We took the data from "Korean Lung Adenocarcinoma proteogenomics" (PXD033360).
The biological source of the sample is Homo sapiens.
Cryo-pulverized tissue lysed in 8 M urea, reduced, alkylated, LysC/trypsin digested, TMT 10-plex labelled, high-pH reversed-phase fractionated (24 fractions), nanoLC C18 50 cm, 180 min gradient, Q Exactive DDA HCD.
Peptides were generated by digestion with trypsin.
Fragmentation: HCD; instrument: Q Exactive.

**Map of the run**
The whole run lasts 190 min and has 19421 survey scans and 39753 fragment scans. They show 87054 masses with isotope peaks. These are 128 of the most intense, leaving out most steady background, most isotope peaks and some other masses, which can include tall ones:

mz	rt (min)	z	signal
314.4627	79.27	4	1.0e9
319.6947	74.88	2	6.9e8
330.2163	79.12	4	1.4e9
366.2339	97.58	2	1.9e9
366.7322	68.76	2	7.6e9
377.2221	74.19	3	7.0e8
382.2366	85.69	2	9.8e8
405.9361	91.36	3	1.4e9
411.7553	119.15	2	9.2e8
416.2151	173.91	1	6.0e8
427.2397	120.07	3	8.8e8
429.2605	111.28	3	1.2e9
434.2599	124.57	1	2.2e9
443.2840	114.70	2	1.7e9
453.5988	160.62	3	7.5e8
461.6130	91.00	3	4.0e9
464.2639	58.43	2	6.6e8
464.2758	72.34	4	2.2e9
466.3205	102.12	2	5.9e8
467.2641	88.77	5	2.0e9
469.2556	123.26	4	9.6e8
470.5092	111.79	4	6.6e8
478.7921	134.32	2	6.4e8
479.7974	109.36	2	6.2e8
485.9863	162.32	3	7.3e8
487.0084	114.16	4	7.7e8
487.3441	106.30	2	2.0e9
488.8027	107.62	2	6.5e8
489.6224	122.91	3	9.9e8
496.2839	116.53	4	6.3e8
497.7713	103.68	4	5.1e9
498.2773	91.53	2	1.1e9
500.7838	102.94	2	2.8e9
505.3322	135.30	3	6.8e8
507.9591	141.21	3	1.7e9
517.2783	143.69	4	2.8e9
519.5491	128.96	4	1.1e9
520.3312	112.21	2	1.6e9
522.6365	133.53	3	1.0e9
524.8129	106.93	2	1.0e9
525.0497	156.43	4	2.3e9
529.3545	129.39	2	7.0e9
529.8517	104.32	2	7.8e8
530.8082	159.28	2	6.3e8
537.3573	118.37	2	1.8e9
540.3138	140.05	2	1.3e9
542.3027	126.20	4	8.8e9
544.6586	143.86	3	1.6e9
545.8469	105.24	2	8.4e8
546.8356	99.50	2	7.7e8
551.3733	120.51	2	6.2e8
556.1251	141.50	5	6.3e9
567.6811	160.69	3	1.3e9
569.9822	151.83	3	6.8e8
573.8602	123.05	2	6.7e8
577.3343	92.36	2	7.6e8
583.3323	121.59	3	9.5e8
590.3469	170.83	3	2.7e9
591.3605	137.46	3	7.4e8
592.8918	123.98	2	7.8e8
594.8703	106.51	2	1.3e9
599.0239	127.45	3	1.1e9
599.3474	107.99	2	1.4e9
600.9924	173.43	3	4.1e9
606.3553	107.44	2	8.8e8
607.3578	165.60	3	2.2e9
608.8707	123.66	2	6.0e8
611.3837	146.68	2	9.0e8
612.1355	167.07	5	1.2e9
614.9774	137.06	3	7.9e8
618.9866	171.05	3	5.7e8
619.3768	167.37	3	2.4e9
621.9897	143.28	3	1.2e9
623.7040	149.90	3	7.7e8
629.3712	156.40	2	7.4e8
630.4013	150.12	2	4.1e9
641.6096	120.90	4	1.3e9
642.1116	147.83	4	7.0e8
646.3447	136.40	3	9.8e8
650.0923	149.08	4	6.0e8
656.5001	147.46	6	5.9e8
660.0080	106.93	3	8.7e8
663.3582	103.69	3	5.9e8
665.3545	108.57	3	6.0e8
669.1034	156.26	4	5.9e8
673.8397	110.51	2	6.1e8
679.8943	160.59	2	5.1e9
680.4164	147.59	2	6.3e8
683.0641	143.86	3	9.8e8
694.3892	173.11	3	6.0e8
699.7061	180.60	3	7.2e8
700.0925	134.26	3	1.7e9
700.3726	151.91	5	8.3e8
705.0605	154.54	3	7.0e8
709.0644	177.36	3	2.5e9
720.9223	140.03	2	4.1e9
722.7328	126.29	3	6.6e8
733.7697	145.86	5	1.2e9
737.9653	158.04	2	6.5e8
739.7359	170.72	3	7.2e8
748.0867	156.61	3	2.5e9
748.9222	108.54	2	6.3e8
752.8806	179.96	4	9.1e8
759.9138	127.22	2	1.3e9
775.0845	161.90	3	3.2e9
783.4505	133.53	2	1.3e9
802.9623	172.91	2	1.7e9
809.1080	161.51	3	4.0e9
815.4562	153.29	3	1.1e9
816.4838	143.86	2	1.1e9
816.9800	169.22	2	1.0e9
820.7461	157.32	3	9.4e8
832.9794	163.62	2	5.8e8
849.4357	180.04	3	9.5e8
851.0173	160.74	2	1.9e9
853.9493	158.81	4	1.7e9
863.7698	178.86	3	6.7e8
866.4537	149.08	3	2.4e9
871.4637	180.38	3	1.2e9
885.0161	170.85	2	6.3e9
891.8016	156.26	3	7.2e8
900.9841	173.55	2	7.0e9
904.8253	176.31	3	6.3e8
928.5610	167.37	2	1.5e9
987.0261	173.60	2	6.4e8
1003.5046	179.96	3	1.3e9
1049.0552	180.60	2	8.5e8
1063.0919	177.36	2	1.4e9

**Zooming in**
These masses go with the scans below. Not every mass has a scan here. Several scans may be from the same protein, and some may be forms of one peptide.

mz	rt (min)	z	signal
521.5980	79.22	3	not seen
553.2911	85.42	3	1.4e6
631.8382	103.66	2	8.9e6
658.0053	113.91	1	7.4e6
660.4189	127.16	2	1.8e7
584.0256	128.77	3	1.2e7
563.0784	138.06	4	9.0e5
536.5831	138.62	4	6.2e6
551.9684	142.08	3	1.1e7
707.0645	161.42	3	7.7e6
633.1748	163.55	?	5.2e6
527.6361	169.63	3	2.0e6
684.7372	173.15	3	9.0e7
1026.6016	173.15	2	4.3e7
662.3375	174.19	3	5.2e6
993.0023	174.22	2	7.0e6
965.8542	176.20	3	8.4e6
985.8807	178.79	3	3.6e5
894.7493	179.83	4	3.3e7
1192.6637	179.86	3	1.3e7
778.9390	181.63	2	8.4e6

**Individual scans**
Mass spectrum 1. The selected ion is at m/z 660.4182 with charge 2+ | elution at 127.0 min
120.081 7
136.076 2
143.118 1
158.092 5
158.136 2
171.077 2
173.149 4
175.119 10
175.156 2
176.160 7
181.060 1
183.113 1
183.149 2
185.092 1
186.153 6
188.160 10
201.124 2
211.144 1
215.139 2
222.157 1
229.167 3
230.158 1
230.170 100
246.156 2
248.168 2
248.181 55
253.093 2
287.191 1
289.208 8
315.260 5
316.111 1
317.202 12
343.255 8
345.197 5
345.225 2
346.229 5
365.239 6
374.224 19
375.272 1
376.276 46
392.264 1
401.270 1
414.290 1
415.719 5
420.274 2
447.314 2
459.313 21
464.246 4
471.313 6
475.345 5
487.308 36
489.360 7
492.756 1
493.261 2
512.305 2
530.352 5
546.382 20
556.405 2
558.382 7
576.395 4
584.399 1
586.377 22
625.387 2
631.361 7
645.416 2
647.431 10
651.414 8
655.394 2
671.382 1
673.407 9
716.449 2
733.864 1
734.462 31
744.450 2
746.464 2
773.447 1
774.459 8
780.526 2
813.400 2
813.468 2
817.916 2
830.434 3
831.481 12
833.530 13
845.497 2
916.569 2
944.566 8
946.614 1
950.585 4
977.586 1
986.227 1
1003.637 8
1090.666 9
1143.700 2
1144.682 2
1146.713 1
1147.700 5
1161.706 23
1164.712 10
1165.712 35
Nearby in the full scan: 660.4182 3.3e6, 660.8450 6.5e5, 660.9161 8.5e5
Peak labels:
  230.17 intact tag
  289.21 a1
  317.20 b1
  346.23 a2
  374.22 b2
  376.28 y1
  459.31 a3
  487.31 b3
  489.36 y2
  546.38 y3
  558.38 a4
  586.38 b4
  645.42 a5
  647.43 y4
  651.41 precursor-H2O 2+
  655.39 b5-H2O
  673.41 b5
  716.45 y5-H2O
  734.46 y5
  746.46 a6
  774.46 b6
  813.47 b7-H2O
  831.48 b7
  833.53 y6
  916.57 a8
  944.57 b8
  946.61 y7
  1003.64 y8
Possible peptides: {"[TMT6plex]-SGLVSTGLK[TMT6plex]": "99%"}
Source protein: Elongation factor 2 (EEF2, P13639)

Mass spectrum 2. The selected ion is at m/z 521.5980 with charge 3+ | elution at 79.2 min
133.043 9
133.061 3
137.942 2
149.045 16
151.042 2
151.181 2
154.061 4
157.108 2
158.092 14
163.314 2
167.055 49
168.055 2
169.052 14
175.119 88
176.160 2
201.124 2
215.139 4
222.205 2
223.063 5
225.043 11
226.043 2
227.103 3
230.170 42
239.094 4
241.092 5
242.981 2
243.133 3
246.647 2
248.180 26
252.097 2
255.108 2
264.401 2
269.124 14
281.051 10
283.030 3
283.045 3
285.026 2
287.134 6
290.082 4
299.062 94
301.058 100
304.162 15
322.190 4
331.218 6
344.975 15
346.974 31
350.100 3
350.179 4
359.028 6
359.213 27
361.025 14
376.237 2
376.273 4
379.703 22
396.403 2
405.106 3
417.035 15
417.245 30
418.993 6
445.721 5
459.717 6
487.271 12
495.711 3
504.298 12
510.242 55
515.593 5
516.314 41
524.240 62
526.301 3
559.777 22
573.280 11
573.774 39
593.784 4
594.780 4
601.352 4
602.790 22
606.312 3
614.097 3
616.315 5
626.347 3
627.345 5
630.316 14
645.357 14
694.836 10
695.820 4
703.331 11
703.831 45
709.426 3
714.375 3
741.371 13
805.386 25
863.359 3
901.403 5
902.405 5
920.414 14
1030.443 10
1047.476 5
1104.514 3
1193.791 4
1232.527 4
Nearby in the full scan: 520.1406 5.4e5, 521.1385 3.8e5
Peak labels:
  133.04 C(cam) immonium
  157.11 y1-H2O
  158.09 y1-NH3
  175.12 y1
  215.14 int IE-CO
  230.17 intact tag
  243.13 int IE
  287.13 y2-NH3
  290.08 int C[Carbamidomethyl]E
  304.16 y2
  322.19 b3 2+
  331.22 a1
  359.21 b1
  379.70 b4 2+
  405.11 int DC[Carbamidomethyl]E
  417.25 y3
  459.72 b5 2+
  487.27 b2
  515.59 precursor-H2O 3+
  516.31 y4
  524.24 b6 2+
  573.77 b7 2+
  593.78 y9-H2O 2+
  602.79 y9 2+
  626.35 b3-NH3
  627.35 y5-H2O
  630.32 b8 2+
  645.36 y5
  694.84 b9 2+
  741.37 b4-NH3
  805.39 y6
  901.40 b5-NH3
  902.41 y7-H2O
  920.41 y7
  1030.44 b6-NH3
  1047.48 b6
Possible peptides: {"[TMT6plex]-EQRDC[Carbamidomethyl]EVIER": "99%"}
Source protein: Dynamin-1-like protein (DNM1L, O00429)

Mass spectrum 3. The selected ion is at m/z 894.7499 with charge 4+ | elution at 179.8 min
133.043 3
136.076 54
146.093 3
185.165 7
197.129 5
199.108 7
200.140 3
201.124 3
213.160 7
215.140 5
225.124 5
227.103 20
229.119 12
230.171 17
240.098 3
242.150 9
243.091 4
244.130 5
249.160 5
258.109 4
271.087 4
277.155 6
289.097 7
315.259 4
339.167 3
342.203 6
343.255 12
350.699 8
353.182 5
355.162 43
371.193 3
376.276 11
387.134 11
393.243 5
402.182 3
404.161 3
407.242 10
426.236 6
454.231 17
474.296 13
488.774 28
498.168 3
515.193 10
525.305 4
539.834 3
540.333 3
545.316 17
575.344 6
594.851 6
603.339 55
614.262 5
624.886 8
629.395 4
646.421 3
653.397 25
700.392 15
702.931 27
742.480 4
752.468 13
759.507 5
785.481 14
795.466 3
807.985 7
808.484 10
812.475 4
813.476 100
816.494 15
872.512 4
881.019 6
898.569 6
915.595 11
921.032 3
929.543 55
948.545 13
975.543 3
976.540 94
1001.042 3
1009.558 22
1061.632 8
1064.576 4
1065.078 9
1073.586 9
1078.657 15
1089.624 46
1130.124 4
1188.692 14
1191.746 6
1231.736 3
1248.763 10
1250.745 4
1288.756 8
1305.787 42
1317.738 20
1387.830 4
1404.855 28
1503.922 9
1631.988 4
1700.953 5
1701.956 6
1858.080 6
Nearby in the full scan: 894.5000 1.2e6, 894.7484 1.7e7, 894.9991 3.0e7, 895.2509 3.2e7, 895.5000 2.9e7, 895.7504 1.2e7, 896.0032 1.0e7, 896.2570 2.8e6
Peak labels:
  133.04 C(cam) immonium
  136.08 Y immonium
  185.17 int LV-CO
  199.11 int EP-CO
  201.12 int VE-CO
  213.16 int LV
  227.10 int EP
  229.12 int VE
  230.17 intact tag
  240.10 int EQ-H2O
  242.15 int IQ
  249.16 int IY-CO
  258.11 int EQ
  277.16 int IY
  289.10 int QC[Carbamidomethyl]
  315.26 a1
  342.20 int LVE
  343.26 b1
  353.18 int EIQ-H2O
  355.16 int PEQ
  371.19 int EIQ
  376.28 y1
  387.13 int C[Carbamidomethyl]PE
  402.18 int IQC[Carbamidomethyl]
  454.23 int PEQV
  474.30 b2
  515.19 int QC[Carbamidomethyl]PE
  539.83 y7 2+
  540.33 y7 2+ isotope
  575.34 a3
  603.34 b3
  624.89 y9 2+
  629.40 y3-NH3
  646.42 y3
  653.40 y10 2+
  700.39 b4
  702.93 y11 2+
  742.48 y4-NH3
  752.47 y12 2+
  759.51 y4
  785.48 a5
  795.47 b5-H2O
  807.99 y13-NH3 2+
  808.48 y13-NH3 2+ isotope
  813.48 b5
  816.49 y13 2+
  881.02 y14 2+
  898.57 y6-NH3
  915.60 y6
  921.03 y15-NH3 2+
  929.54 y15 2+
  948.55 a6
  976.54 b6
  1001.04 y16-NH3 2+
  1009.56 y16 2+
  1061.63 y7-NH3
  1064.58 y17-H2O 2+
  1065.08 y17-NH3 2+
  1073.59 y17 2+
  1078.66 y7
  1089.62 b7
  1130.12 y18 2+
  1188.69 b8
  1191.75 y8
  1231.74 y9-NH3
  1248.76 y9
  1288.76 y10-NH3
  1305.79 y10
  1317.74 b9
  1387.83 y11-NH3
  1404.86 y11
  1503.92 y12
  1631.99 y13
  1858.08 y15
Possible peptides: {"[TMT6plex]-LMEPIYLVEIQC[Carbamidomethyl]PEQVVGGIYGVLNRK[TMT6plex]": "99%"}
Source protein: Elongation factor 2 (EEF2, P13639)

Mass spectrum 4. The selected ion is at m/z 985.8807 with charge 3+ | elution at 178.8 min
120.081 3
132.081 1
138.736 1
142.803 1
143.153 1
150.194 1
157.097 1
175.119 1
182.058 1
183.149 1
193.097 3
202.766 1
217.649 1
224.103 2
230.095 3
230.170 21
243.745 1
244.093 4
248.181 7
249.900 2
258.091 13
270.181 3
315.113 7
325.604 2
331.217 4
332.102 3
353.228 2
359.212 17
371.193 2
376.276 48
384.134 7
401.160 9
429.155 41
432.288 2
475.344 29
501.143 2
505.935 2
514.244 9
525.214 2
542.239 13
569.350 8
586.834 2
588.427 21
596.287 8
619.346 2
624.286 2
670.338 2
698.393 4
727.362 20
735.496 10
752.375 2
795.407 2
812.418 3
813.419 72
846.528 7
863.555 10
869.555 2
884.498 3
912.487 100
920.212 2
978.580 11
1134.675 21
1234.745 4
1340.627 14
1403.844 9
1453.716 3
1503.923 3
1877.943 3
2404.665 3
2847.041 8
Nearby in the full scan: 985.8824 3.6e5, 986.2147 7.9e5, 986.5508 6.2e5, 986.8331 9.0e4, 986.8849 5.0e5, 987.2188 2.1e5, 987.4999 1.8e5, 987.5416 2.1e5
Peak labels:
  120.08 F immonium
  157.10 int VG
  230.10 int PC[Carbamidomethyl]-CO
  230.17 intact tag
  244.09 int DQ
  258.09 int PC[Carbamidomethyl]
  270.18 int IVG
  315.11 int PC[Carbamidomethyl]G
  331.22 a1
  332.10 int C[Carbamidomethyl]GN
  359.21 b1
  371.19 int VGVD
  376.28 y1
  429.16 int PC[Carbamidomethyl]GN
  475.34 y2
  542.24 int PC[Carbamidomethyl]GNI
  569.35 b3
  588.43 y3
  698.39 b4
  735.50 y4
  795.41 b5-H2O
  813.42 b5
  846.53 y5-NH3
  863.56 y5
  884.50 a6
  912.49 b6
  978.58 y6
  1134.68 y8
  1340.63 b10
  1403.84 y11
  1453.72 b11
Possible peptides: {"[TMT6plex]-EPIEDVPC[Carbamidomethyl]GNIVGLVGVDQFLVK[TMT6plex]": "99%"}
Source protein: Elongation factor 2 (EEF2, P13639)

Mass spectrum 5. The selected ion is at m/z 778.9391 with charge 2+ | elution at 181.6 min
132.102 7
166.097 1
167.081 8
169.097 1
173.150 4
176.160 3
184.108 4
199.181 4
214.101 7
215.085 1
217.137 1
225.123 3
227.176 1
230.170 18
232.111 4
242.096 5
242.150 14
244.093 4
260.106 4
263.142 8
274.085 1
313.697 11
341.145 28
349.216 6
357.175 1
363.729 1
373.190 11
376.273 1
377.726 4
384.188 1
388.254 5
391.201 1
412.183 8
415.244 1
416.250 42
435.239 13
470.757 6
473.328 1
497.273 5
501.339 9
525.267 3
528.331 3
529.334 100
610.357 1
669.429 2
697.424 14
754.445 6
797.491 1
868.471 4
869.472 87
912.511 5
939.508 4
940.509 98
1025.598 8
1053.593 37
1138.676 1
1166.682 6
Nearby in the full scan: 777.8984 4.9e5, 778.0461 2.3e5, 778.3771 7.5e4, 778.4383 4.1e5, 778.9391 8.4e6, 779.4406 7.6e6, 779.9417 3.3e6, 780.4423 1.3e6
Peak labels:
  132.10 y1
  169.10 int PA
  199.18 int LL-CO
  227.18 int LL
  230.17 intact tag
  232.11 int QM-CO
  242.15 int LQ
  244.09 int AGD
  260.11 int QM
  263.14 y2
  341.15 int PAGD
  357.18 int GDAL
  373.19 y3-H2O
  388.25 a1
  391.20 y3
  412.18 int PAGDA
  416.25 b1
  501.34 a2
  525.27 int PAGDAL
  529.33 b2
  669.43 a4
  697.42 b4
  754.45 b5
  869.47 b6
  912.51 a7
  940.51 b7
  1025.60 a8
  1053.59 b8
  1138.68 a9
  1166.68 b9
Possible peptides: {"[TMT6plex]-WLPAGDALLQMI": "99%"}
Source protein: Elongation factor 2 (EEF2, P13639)

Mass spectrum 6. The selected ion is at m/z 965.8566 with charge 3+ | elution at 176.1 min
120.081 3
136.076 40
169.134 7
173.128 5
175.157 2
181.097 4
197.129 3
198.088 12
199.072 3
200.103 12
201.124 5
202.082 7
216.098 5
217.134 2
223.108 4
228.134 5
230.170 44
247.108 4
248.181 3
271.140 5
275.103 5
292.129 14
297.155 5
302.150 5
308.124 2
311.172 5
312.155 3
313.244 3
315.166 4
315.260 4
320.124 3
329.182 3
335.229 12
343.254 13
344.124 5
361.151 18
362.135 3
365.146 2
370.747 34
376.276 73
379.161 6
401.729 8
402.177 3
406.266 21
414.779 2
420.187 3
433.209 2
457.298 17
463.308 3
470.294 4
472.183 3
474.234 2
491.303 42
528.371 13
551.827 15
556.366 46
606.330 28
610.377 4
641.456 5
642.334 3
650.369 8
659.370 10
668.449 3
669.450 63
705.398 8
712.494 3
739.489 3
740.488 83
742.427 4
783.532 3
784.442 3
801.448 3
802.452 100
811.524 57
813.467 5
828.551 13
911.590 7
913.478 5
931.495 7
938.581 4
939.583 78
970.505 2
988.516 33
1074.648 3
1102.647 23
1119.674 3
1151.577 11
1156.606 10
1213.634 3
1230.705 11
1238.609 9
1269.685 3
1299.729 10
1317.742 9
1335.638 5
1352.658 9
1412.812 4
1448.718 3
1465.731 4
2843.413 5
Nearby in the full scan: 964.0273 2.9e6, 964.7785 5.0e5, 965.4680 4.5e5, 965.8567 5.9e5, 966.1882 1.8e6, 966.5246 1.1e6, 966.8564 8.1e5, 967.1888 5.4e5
Peak labels:
  136.08 Y immonium
  169.13 int PV-CO
  173.13 int SL-CO
  197.13 int PV
  198.09 int QS-H2O
  200.10 int AQ
  201.12 int SL
  202.08 int NS
  216.10 int QS
  228.13 int LN
  230.17 intact tag
  271.14 int AAQ
  292.13 int QY
  297.16 int LNS-H2O
  308.12 int SYG
  311.17 int QSL-H2O
  312.16 int PVD
  315.17 int LNS
  315.26 a1
  329.18 int QSL
  343.25 b1
  361.15 int YQS-H2O
  365.15 int NSY
  376.28 y1
  379.16 int YQS
  401.73 y5 2+
  420.19 int QYQ
  457.30 b2
  491.30 y2
  528.37 a3
  556.37 b3
  606.33 y3
  641.46 a4
  669.45 b4
  705.40 y4
  712.49 a5
  740.49 b5
  783.53 a6
  784.44 y5-H2O
  802.45 y5
  811.52 b6
  911.59 a7
  913.48 y6-H2O
  931.50 y6
  939.58 b7
  970.51 y7-H2O
  988.52 y7
  1074.65 a8
  1102.65 b8
  1151.58 y8
  1230.71 b9
  1238.61 y9
  1299.73 b10-H2O
  1317.74 b10
  1335.64 y10-NH3
  1352.66 y10
  1412.81 b11-H2O
  1448.72 y11-NH3
  1465.73 y11
Possible peptides: {"[TMT6plex]-INVLAAQYQSLLNSYGEPVDDK[TMT6plex]": "99%"}
Source protein: Dynamin-1-like protein (DNM1L, O00429)

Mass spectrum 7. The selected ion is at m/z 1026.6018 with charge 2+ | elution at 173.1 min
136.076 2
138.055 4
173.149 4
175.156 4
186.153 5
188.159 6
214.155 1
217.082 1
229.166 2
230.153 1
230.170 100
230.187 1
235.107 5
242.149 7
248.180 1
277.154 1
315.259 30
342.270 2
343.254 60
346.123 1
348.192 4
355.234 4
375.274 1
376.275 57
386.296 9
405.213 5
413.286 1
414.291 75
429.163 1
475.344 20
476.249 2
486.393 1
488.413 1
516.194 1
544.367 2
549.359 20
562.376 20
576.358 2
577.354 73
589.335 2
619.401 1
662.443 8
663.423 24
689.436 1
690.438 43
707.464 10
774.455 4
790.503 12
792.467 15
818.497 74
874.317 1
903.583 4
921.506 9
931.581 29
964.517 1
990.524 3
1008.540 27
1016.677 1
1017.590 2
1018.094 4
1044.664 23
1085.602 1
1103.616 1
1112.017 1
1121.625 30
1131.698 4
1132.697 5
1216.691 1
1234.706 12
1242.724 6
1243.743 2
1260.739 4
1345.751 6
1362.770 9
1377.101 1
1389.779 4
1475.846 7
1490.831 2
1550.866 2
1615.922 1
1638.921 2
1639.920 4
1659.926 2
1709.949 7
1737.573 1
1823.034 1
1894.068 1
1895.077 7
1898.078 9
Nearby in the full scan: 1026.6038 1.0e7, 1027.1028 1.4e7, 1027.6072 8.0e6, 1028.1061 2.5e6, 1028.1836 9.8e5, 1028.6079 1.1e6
Peak labels:
  136.08 Y immonium
  214.16 int LQ-CO
  217.08 int SE
  230.17 intact tag
  235.11 int AY
  242.15 int LQ
  277.15 int YL
  315.26 a1
  343.25 b1
  346.12 int SEE
  348.19 int AYL
  355.23 int LQI
  376.28 y1
  386.30 a2
  405.21 int YLQ
  414.29 b2
  475.34 y2
  476.25 int AYLQ
  544.37 y3-H2O
  549.36 a3
  562.38 y3
  577.35 b3
  662.44 a4
  663.42 y4
  690.44 b4
  774.46 y5-H2O
  790.50 a5
  792.47 y5
  818.50 b5
  903.58 a6
  921.51 y6
  931.58 b6
  990.52 y7-H2O
  1008.54 y7
  1017.59 precursor-H2O 2+
  1018.09 precursor-NH3 2+
  1044.66 b7
  1103.62 y8-H2O
  1121.63 y8
  1131.70 b8
  1132.70 b8 isotope
  1216.69 y9-H2O
  1234.71 y9
  1242.72 b9-H2O
  1260.74 b9
  1345.75 y10-NH3
  1362.77 y10
  1389.78 b10
  1475.85 y11
  1490.83 b11
  1638.92 y12
  1639.92 y12 isotope
  1709.95 y13
Possible peptides: {"[TMT6plex]-LAYLQILSEETSVK[TMT6plex]": "99%"}
Source protein: Interferon-induced, double-stranded RNA-activated protein kinase (EIF2AK2, P19525)

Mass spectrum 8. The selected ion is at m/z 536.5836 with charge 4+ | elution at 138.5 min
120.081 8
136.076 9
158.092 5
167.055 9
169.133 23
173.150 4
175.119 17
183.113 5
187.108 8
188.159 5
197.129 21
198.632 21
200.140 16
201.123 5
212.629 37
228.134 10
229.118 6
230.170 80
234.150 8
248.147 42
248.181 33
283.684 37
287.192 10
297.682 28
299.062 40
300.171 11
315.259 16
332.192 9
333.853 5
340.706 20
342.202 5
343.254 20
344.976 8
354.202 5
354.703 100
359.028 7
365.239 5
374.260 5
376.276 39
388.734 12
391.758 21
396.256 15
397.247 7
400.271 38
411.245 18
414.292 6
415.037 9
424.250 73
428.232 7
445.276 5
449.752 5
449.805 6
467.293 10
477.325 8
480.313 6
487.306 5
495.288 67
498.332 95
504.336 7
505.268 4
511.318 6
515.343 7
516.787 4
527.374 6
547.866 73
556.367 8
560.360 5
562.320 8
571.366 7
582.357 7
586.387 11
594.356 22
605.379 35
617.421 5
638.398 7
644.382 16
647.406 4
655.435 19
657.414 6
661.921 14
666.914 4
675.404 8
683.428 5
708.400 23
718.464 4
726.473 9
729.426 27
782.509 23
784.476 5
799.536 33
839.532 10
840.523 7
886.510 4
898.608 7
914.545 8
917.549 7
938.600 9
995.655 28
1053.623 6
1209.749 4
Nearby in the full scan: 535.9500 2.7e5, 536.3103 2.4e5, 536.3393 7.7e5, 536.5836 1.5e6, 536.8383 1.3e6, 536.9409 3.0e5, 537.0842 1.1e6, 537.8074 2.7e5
Peak labels:
  169.13 int VP-CO
  197.13 int VP
  200.14 int NL-CO
  201.12 int LD-CO
  212.63 b2 2+
  228.13 int NL
  229.12 int LD
  230.17 intact tag
  248.15 b3 2+
  287.19 b1
  297.68 b4 2+
  342.20 int LLD
  354.70 b5 2+
  376.28 y1
  391.76 y5-NH3 2+
  396.26 a2
  400.27 y5 2+
  411.25 b6 2+
  424.25 b2
  449.81 y6 2+
  467.29 a3
  495.29 b3
  498.33 y7 2+
  516.79 b8-NH3 2+
  547.87 y8 2+
  586.39 y3-NH3
  594.36 b4
  605.38 y9 2+
  661.92 y10 2+
  708.40 b5
  718.46 y11 2+
  782.51 y5-NH3
  799.54 y5
  898.61 y6
  995.66 y7
  1209.75 y9
Possible peptides: {"[TMT6plex]-GHAVNLLDVPVPVARK[TMT6plex]": "99%"}
Source protein: Dynamin-1-like protein (DNM1L, O00429)

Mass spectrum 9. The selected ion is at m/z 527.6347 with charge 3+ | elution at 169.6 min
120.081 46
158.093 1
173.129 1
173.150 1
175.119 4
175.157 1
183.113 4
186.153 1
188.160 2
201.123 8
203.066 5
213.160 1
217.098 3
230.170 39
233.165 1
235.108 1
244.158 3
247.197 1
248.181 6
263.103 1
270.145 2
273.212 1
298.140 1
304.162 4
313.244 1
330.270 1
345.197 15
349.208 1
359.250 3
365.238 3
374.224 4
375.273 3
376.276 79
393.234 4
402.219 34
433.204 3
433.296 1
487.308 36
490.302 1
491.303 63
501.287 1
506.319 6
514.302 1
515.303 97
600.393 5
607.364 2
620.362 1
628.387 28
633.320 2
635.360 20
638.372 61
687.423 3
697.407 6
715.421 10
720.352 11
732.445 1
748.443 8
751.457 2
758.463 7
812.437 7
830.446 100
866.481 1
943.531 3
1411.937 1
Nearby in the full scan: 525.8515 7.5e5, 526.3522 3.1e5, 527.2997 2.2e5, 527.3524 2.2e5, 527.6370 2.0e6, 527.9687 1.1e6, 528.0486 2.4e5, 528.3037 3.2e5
Peak labels:
  120.08 F immonium
  173.13 int IS-CO
  183.11 int IS-H2O
  201.12 int IS
  203.07 int SD
  230.17 intact tag
  235.11 int FD-CO
  263.10 int FD
  345.20 b1
  359.25 y1-NH3
  374.22 a2
  376.28 y1
  402.22 b2
  487.31 a3
  491.30 y2
  515.30 b3
  600.39 a4
  620.36 y3-H2O
  628.39 b4
  638.37 y3
  687.42 a5
  697.41 b5-H2O
  715.42 b5
  751.46 y4
  812.44 b6-H2O
  830.45 b6
  866.48 y5
  943.53 b7
Possible peptides: {"[TMT6plex]-DGIISDIFDK[TMT6plex]": "99%"}
Source protein: Interferon-induced, double-stranded RNA-activated protein kinase (EIF2AK2, P19525)

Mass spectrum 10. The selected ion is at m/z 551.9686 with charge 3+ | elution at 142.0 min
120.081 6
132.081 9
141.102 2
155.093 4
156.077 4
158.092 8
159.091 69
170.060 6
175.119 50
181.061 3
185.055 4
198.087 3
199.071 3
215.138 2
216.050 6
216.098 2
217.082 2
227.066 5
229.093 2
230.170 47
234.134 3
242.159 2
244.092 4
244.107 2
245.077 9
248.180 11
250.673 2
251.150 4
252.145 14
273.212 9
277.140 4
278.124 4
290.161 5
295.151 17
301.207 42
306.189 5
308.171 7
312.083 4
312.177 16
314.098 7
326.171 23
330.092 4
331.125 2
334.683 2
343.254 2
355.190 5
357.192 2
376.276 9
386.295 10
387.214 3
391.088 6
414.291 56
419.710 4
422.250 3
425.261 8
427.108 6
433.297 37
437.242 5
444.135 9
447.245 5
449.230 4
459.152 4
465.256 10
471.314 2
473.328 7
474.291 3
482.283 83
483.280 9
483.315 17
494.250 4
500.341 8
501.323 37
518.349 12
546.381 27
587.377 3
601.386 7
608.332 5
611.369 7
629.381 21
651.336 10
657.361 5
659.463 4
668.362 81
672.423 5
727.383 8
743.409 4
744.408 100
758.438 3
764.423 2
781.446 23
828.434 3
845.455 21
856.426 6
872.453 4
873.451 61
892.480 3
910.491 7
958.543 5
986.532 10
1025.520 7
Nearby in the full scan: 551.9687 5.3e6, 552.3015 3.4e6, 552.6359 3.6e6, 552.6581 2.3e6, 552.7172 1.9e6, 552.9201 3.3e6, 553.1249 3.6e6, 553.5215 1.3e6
Peak labels:
  158.09 y1-NH3
  159.09 W immonium
  175.12 y1
  198.09 int SQ-H2O
  216.10 int SQ
  217.08 int DE-CO
  227.07 int DE-H2O
  230.17 intact tag
  244.09 int QD
  244.11 int WG
  245.08 int DE
  251.15 int LH
  273.21 a1
  295.15 y2-NH3
  301.21 b1
  308.17 int GLH
  312.18 y2
  326.17 y5-NH3 2+
  331.13 int SQD
  334.68 y5 2+
  357.19 int LWG
  386.30 a2
  414.29 b2
  425.26 y3
  465.26 y4-NH3
  473.33 a3
  482.28 y4
  483.32 b3-H2O
  494.25 int WGLH
  501.32 b3
  601.39 a4
  611.37 b4-H2O
  629.38 b4
  651.34 y5-NH3
  668.36 y5
  727.38 b5-NH3
  744.41 b5
  764.42 y6-NH3
  781.45 y6
  845.46 a6
  856.43 b6-NH3
  873.45 b6
  892.48 y7-H2O
  910.49 y7
  958.54 a7
  986.53 b7
  1025.52 y8
Possible peptides: {"[TMT6plex]-ALSQDELWGLHR": "99%"}
Source protein: Matrix metalloproteinase-23 (MMP23B, O75900)

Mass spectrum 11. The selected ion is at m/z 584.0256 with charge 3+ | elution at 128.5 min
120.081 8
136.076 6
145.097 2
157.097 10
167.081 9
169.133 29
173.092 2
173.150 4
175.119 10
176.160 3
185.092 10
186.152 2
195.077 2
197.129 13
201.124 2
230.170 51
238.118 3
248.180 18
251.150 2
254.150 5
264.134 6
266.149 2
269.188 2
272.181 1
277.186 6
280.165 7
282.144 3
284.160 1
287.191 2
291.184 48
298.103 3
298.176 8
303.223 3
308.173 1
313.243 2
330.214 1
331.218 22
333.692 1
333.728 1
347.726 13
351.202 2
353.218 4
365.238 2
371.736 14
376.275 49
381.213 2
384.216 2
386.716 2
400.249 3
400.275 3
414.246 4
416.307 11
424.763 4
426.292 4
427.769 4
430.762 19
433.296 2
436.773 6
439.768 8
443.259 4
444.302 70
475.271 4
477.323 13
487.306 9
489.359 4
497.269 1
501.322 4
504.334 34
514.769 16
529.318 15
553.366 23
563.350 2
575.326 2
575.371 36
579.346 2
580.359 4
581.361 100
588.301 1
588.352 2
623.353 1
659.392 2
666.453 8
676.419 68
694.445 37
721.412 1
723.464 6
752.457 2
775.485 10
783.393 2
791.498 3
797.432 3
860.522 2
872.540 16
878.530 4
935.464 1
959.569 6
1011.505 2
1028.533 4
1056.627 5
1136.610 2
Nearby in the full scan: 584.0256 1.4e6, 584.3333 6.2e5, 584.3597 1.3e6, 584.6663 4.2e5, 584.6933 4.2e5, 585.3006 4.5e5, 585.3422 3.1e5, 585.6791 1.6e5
Peak labels:
  145.10 int TA-CO
  157.10 int PS-CO
  167.08 int PS-H2O
  169.13 int PV-CO
  173.09 int TA
  185.09 int PS
  197.13 int PV
  201.12 int VT
  230.17 intact tag
  251.15 int IH
  264.13 int PSP-H2O
  266.15 int SPV-H2O
  280.17 int LPS-H2O
  282.14 int PSP
  284.16 int SPV
  291.18 b3 2+
  298.18 int LPS
  303.22 a1
  331.22 b1
  347.73 b4 2+
  376.28 y1
  381.21 int PSPV
  416.31 a2
  426.29 b2-H2O
  427.77 y6-H2O 2+
  430.76 b6-H2O 2+
  436.77 y6 2+
  439.77 b6 2+
  444.30 b2
  487.31 y2-NH3
  497.27 int PVTAQ
  504.33 y2
  553.37 a3
  563.35 b3-H2O
  575.37 y3
  579.35 b9-H2O 2+
  581.36 b3
  588.35 b9 2+
  659.39 y4-NH3
  666.45 a4
  676.42 y4
  694.45 b4
  775.49 y5
  791.50 b5
  860.52 b6-H2O
  872.54 y6
  878.53 b6
  959.57 y7
  1056.63 y8
Possible peptides: {"[TMT6plex]-TIHLPSPVTAQK[TMT6plex]": "99%"}
Source protein: Elongation factor 2 (EEF2, P13639)

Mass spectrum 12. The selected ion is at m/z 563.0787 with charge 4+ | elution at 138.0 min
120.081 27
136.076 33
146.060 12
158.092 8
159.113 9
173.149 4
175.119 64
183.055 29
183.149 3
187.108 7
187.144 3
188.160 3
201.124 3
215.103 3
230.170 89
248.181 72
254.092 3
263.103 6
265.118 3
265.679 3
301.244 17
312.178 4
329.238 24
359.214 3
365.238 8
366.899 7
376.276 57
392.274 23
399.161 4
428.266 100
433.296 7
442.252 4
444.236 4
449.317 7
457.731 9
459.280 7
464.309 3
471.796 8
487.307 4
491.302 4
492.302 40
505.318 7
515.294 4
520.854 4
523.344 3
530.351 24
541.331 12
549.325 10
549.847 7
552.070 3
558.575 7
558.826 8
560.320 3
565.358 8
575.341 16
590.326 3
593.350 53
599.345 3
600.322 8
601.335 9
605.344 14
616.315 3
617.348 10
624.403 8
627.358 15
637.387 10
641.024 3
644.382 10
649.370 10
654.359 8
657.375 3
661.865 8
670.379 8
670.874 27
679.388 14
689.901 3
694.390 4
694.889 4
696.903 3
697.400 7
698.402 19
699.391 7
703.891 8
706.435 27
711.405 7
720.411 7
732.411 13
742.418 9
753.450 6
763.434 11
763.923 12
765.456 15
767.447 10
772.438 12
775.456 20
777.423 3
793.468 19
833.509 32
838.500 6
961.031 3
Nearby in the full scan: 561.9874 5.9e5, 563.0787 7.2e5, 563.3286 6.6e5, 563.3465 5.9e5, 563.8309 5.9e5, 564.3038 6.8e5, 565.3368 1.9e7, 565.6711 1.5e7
Peak labels:
  136.08 Y immonium
  158.09 y1-NH3
  159.11 int SV-CO
  175.12 y1
  187.11 int SV
  201.12 int LS
  230.17 intact tag
  265.12 int YT
  301.24 a1
  329.24 b1
  366.90 y10 3+
  442.25 y4-NH3
  459.28 y4
  464.31 a2
  471.80 y9 2+
  492.30 b2
  515.29 y15 3+
  541.33 y10-NH3 2+
  549.85 y10 2+
  558.58 precursor-H2O 4+
  558.83 precursor-NH3 4+
  565.36 a3
  575.34 b3-H2O
  593.35 b3
  600.32 y6-NH3
  617.35 y6
  627.36 y12-NH3 2+
  641.02 y18 3+
  654.36 b10 2+
  670.38 y13-H2O 2+
  670.87 y13-NH3 2+
  679.39 y13 2+
  698.40 y7-H2O
  699.39 y7-NH3
  706.44 b4
  720.41 y14-NH3 2+
  763.43 y15-H2O 2+
  763.92 y15-NH3 2+
  767.45 b12 2+
  772.44 y15 2+
  775.46 b5-H2O
  793.47 b5
  961.03 y18 2+
Possible peptides: {"[TMT6plex]-VYTLSVSGDRLIVGTAGRR": "99%"}
Source protein: Mitotic checkpoint protein BUB3 (BUB3, O43684)

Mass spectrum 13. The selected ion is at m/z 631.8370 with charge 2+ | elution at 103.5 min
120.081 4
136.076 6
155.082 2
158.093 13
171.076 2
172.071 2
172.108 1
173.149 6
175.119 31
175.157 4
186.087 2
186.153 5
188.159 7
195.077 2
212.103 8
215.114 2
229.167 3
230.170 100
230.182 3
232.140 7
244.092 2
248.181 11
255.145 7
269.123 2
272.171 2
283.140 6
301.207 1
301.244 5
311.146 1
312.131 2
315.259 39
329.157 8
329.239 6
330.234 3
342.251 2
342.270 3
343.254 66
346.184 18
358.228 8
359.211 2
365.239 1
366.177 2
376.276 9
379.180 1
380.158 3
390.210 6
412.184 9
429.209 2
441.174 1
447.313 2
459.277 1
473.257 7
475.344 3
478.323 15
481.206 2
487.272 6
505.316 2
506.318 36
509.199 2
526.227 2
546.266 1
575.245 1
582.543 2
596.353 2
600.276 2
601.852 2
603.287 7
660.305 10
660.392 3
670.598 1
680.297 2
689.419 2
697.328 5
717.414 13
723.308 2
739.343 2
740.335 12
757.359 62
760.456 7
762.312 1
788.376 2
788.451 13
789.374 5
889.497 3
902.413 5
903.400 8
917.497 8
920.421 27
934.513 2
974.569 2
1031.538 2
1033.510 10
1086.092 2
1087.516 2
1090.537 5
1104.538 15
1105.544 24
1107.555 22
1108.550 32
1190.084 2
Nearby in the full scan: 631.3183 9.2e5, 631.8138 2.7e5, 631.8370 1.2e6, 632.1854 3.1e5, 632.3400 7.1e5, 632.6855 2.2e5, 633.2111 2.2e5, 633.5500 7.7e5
Peak labels:
  136.08 Y immonium
  155.08 int PG
  158.09 y1-NH3
  172.07 int NG
  175.12 y1
  186.09 int GGA
  212.10 int PGG
  215.11 y2-NH3
  230.17 intact tag
  232.14 y2
  244.09 int EN
  283.14 int PGGA
  315.26 a1
  329.16 y3-NH3
  343.25 b1
  346.18 y3
  379.18 y8 2+
  412.18 int PGGAE
  478.32 a2
  506.32 b2
  526.23 int PGGAEN
  546.27 y5
  603.29 y6
  660.31 y7
  660.39 b4
  689.42 a5
  717.41 b5
  739.34 y8-H2O
  740.34 y8-NH3
  757.36 y8
  760.46 a6
  788.45 b6
  889.50 a7
  902.41 y9-H2O
  903.40 y9-NH3
  917.50 b7
  920.42 y9
  1031.54 b8
Possible peptides: {"[TMT6plex]-LYPGGAENGR": "99%"}
Source protein: GDH/6PGL endoplasmic bifunctional protein (H6PD, O95479)

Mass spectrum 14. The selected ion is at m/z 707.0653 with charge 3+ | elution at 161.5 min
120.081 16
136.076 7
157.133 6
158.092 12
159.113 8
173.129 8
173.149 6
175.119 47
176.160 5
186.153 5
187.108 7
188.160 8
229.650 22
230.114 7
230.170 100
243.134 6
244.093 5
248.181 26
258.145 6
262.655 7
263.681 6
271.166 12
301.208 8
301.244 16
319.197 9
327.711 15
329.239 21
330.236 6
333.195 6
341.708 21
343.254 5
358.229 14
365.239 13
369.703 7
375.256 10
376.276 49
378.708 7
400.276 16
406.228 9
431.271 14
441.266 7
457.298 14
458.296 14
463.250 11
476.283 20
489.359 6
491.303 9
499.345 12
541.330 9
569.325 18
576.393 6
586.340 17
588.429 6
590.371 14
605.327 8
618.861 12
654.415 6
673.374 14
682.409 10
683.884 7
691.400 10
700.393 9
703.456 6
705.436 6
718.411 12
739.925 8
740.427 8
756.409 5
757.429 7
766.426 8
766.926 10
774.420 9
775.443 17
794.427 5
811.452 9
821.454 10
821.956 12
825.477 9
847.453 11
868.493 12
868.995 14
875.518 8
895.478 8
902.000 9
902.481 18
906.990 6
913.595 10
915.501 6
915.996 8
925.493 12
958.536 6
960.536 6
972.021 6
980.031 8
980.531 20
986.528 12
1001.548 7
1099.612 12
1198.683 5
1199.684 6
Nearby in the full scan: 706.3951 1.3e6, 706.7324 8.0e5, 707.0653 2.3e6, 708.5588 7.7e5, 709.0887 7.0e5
Peak labels:
  158.09 y1-NH3
  175.12 y1
  230.17 intact tag
  301.24 a1
  329.24 b1
  457.30 b2
  476.28 y4
  586.34 b3
  605.33 y5
  673.37 b4
  700.39 b10 2+
  718.41 y6
  756.41 b5-H2O
  766.43 y13 2+
  766.93 y13 2+ isotope
  774.42 b5
  821.45 b12 2+
  821.96 b12 2+ isotope
  847.45 y7
  902.48 b6
  906.99 b14-NH3 2+
  915.50 b14 2+
  916.00 b14 2+ isotope
  986.53 y8-NH3
  1001.55 b7
  1099.61 y9-NH3
  1198.68 y10-NH3
  1199.68 y10-NH3 isotope
Possible peptides: {"[TMT6plex]-VQESTQVLRELETSLR with an M+2 precursor": "99%"}
Source protein: Formin-like protein 1 (FMNL1, O95466)

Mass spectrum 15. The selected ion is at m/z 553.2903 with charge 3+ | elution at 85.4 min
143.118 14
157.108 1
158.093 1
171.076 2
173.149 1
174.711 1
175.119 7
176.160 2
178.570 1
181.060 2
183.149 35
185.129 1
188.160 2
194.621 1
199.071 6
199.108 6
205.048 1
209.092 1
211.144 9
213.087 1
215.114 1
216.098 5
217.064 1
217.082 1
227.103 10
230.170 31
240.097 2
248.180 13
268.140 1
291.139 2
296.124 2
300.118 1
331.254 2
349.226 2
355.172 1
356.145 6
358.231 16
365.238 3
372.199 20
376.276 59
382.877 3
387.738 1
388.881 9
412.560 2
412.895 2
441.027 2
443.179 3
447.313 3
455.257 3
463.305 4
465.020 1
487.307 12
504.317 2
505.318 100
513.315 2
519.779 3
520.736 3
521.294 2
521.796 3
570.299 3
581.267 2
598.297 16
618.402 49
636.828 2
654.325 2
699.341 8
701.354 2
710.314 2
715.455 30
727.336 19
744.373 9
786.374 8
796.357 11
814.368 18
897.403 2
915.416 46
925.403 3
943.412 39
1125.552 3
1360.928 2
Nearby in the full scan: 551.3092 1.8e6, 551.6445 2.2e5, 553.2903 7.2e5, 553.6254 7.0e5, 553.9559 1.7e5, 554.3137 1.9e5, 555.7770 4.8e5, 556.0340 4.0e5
Peak labels:
  183.15 int PL-CO
  199.07 b2-NH3
  199.11 int PE-CO
  209.09 int PE-H2O
  211.14 int PL
  216.10 b2
  217.08 int ES
  227.10 int PE
  230.17 intact tag
  291.14 b5-NH3 2+
  349.23 y4-H2O 2+
  355.17 b3-NH3
  356.15 int PEE
  358.23 y4 2+
  372.20 b3
  376.28 y1
  443.18 int PEES
  487.31 y2-H2O
  505.32 y2
  520.74 b9 2+
  570.30 a5
  581.27 b5-NH3
  598.30 b5
  618.40 y3
  699.34 a6
  710.31 b6-NH3
  715.46 y4
  727.34 b6
  786.37 a7
  796.36 b7-H2O
  814.37 b7
  915.42 a8
  925.40 b8-H2O
  943.41 b8
Possible peptides: {"SQRPEESEPLEK[TMT6plex]": "99%"}
Source protein: 5'-nucleotidase domain-containing protein 1 (NT5DC1, Q5TFE4)

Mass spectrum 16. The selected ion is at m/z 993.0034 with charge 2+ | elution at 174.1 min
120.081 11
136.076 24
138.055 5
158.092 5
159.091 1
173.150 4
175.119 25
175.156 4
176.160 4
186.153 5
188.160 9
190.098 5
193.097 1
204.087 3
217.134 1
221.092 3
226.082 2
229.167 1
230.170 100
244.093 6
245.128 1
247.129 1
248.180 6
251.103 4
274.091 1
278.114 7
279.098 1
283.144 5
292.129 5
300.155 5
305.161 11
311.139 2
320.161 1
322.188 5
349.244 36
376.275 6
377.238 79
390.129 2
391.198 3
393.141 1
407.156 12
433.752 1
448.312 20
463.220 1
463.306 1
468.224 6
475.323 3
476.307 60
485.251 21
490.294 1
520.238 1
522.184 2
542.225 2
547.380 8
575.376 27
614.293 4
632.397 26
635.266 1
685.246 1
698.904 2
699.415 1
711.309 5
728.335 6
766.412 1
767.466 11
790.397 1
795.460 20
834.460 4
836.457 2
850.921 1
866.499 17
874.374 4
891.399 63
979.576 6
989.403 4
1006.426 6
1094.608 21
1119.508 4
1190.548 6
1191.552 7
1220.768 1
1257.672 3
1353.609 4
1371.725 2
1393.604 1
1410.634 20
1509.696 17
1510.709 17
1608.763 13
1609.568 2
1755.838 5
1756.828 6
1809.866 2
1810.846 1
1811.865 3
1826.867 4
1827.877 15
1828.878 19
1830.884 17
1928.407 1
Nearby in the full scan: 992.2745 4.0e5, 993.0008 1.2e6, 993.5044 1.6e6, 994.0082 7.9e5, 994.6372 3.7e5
Peak labels:
  120.08 F immonium
  136.08 Y immonium
  158.09 y1-NH3
  175.12 y1
  193.10 int GY-CO
  221.09 int GY
  226.08 int NE-H2O
  230.17 intact tag
  244.09 int NE
  251.10 int DY-CO
  278.11 int YN
  279.10 int DY
  283.14 int YF-CO
  292.13 int GYA
  300.16 int ALD
  305.16 y2-NH3
  311.14 int YF
  320.16 int VGY
  322.19 y2
  349.24 a1
  377.24 b1
  391.20 int VGYA
  393.14 int DYN
  407.16 int YNE
  448.31 a2
  463.22 int YALD
  468.22 y3-NH3
  476.31 b2
  485.25 y3
  522.18 int DYNE
  547.38 a3
  575.38 b3
  614.29 y4
  632.40 b4
  711.31 y5-NH3
  728.34 y5
  767.47 a5
  795.46 b5
  866.50 b6
  874.37 y6-NH3
  891.40 y6
  979.58 b7
  989.40 y7-NH3
  1006.43 y7
  1094.61 b8
  1119.51 y8
  1190.55 y9
  1191.55 y9 isotope
  1257.67 b9
  1353.61 y10
  1371.73 b10
  1393.60 y11-NH3
  1410.63 y11
  1509.70 y12
  1510.71 y12 isotope
  1608.76 y13
Possible peptides: {"[TMT6plex]-FVVGYALDYNEYFR": "99%"}
Source protein: Hypoxanthine-guanine phosphoribosyltransferase (HPRT1, P00492) (or a close relative)

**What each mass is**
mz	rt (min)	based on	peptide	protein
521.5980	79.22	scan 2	[TMT6plex]-EQRDC[Carbamidomethyl]EVIER	DNM1L
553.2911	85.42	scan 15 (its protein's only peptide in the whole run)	SQRPEESEPLEK[TMT6plex]	NT5DC1 (rests on one peptide)
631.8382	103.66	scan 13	[TMT6plex]-LYPGGAENGR	H6PD
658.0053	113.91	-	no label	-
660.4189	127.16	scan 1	[TMT6plex]-SGLVSTGLK[TMT6plex]	EEF2
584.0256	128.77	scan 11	[TMT6plex]-TIHLPSPVTAQK[TMT6plex]	EEF2
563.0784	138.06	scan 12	[TMT6plex]-VYTLSVSGDRLIVGTAGRR	BUB3
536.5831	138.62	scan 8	[TMT6plex]-GHAVNLLDVPVPVARK[TMT6plex]	DNM1L
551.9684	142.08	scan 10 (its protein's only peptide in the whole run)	[TMT6plex]-ALSQDELWGLHR	MMP23B (rests on one peptide)
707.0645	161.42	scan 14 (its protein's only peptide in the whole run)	[TMT6plex]-VQESTQVLRELETSLR with an M+2 precursor	FMNL1 (rests on one peptide)
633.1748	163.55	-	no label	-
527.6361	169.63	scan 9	[TMT6plex]-DGIISDIFDK[TMT6plex]	EIF2AK2
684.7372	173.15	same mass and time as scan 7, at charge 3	[TMT6plex]-LAYLQILSEETSVK[TMT6plex]	EIF2AK2
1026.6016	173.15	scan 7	[TMT6plex]-LAYLQILSEETSVK[TMT6plex]	EIF2AK2
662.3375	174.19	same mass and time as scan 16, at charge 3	[TMT6plex]-FVVGYALDYNEYFR	HPRT1 (or a close relative)
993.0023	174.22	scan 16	[TMT6plex]-FVVGYALDYNEYFR	HPRT1 (or a close relative)
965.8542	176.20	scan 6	[TMT6plex]-INVLAAQYQSLLNSYGEPVDDK[TMT6plex]	DNM1L
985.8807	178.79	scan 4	[TMT6plex]-EPIEDVPC[Carbamidomethyl]GNIVGLVGVDQFLVK[TMT6plex]	EEF2
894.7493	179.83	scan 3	[TMT6plex]-LMEPIYLVEIQC[Carbamidomethyl]PEQVVGGIYGVLNRK[TMT6plex]	EEF2
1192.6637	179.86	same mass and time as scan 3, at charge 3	[TMT6plex]-LMEPIYLVEIQC[Carbamidomethyl]PEQVVGGIYGVLNRK[TMT6plex]	EEF2
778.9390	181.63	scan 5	[TMT6plex]-WLPAGDALLQMI	EEF2

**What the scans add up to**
- Scans 1, 3, 4, 5 and 11: 5 peptides of Elongation factor 2 (EEF2, P13639). These scans cover residues 343-366, 418-426, 459-481 and 740-766 of its 858 residues.
- Scans 2, 6 and 8: 3 peptides of Dynamin-1-like protein (DNM1L, O00429). These scans cover residues 308-329, 620-635 and 640-649 of its 736 residues.
- Scans 7 and 9: 2 peptides of Interferon-induced, double-stranded RNA-activated protein kinase (EIF2AK2, P19525). These scans cover residues 160-173 and 500-509 of its 551 residues.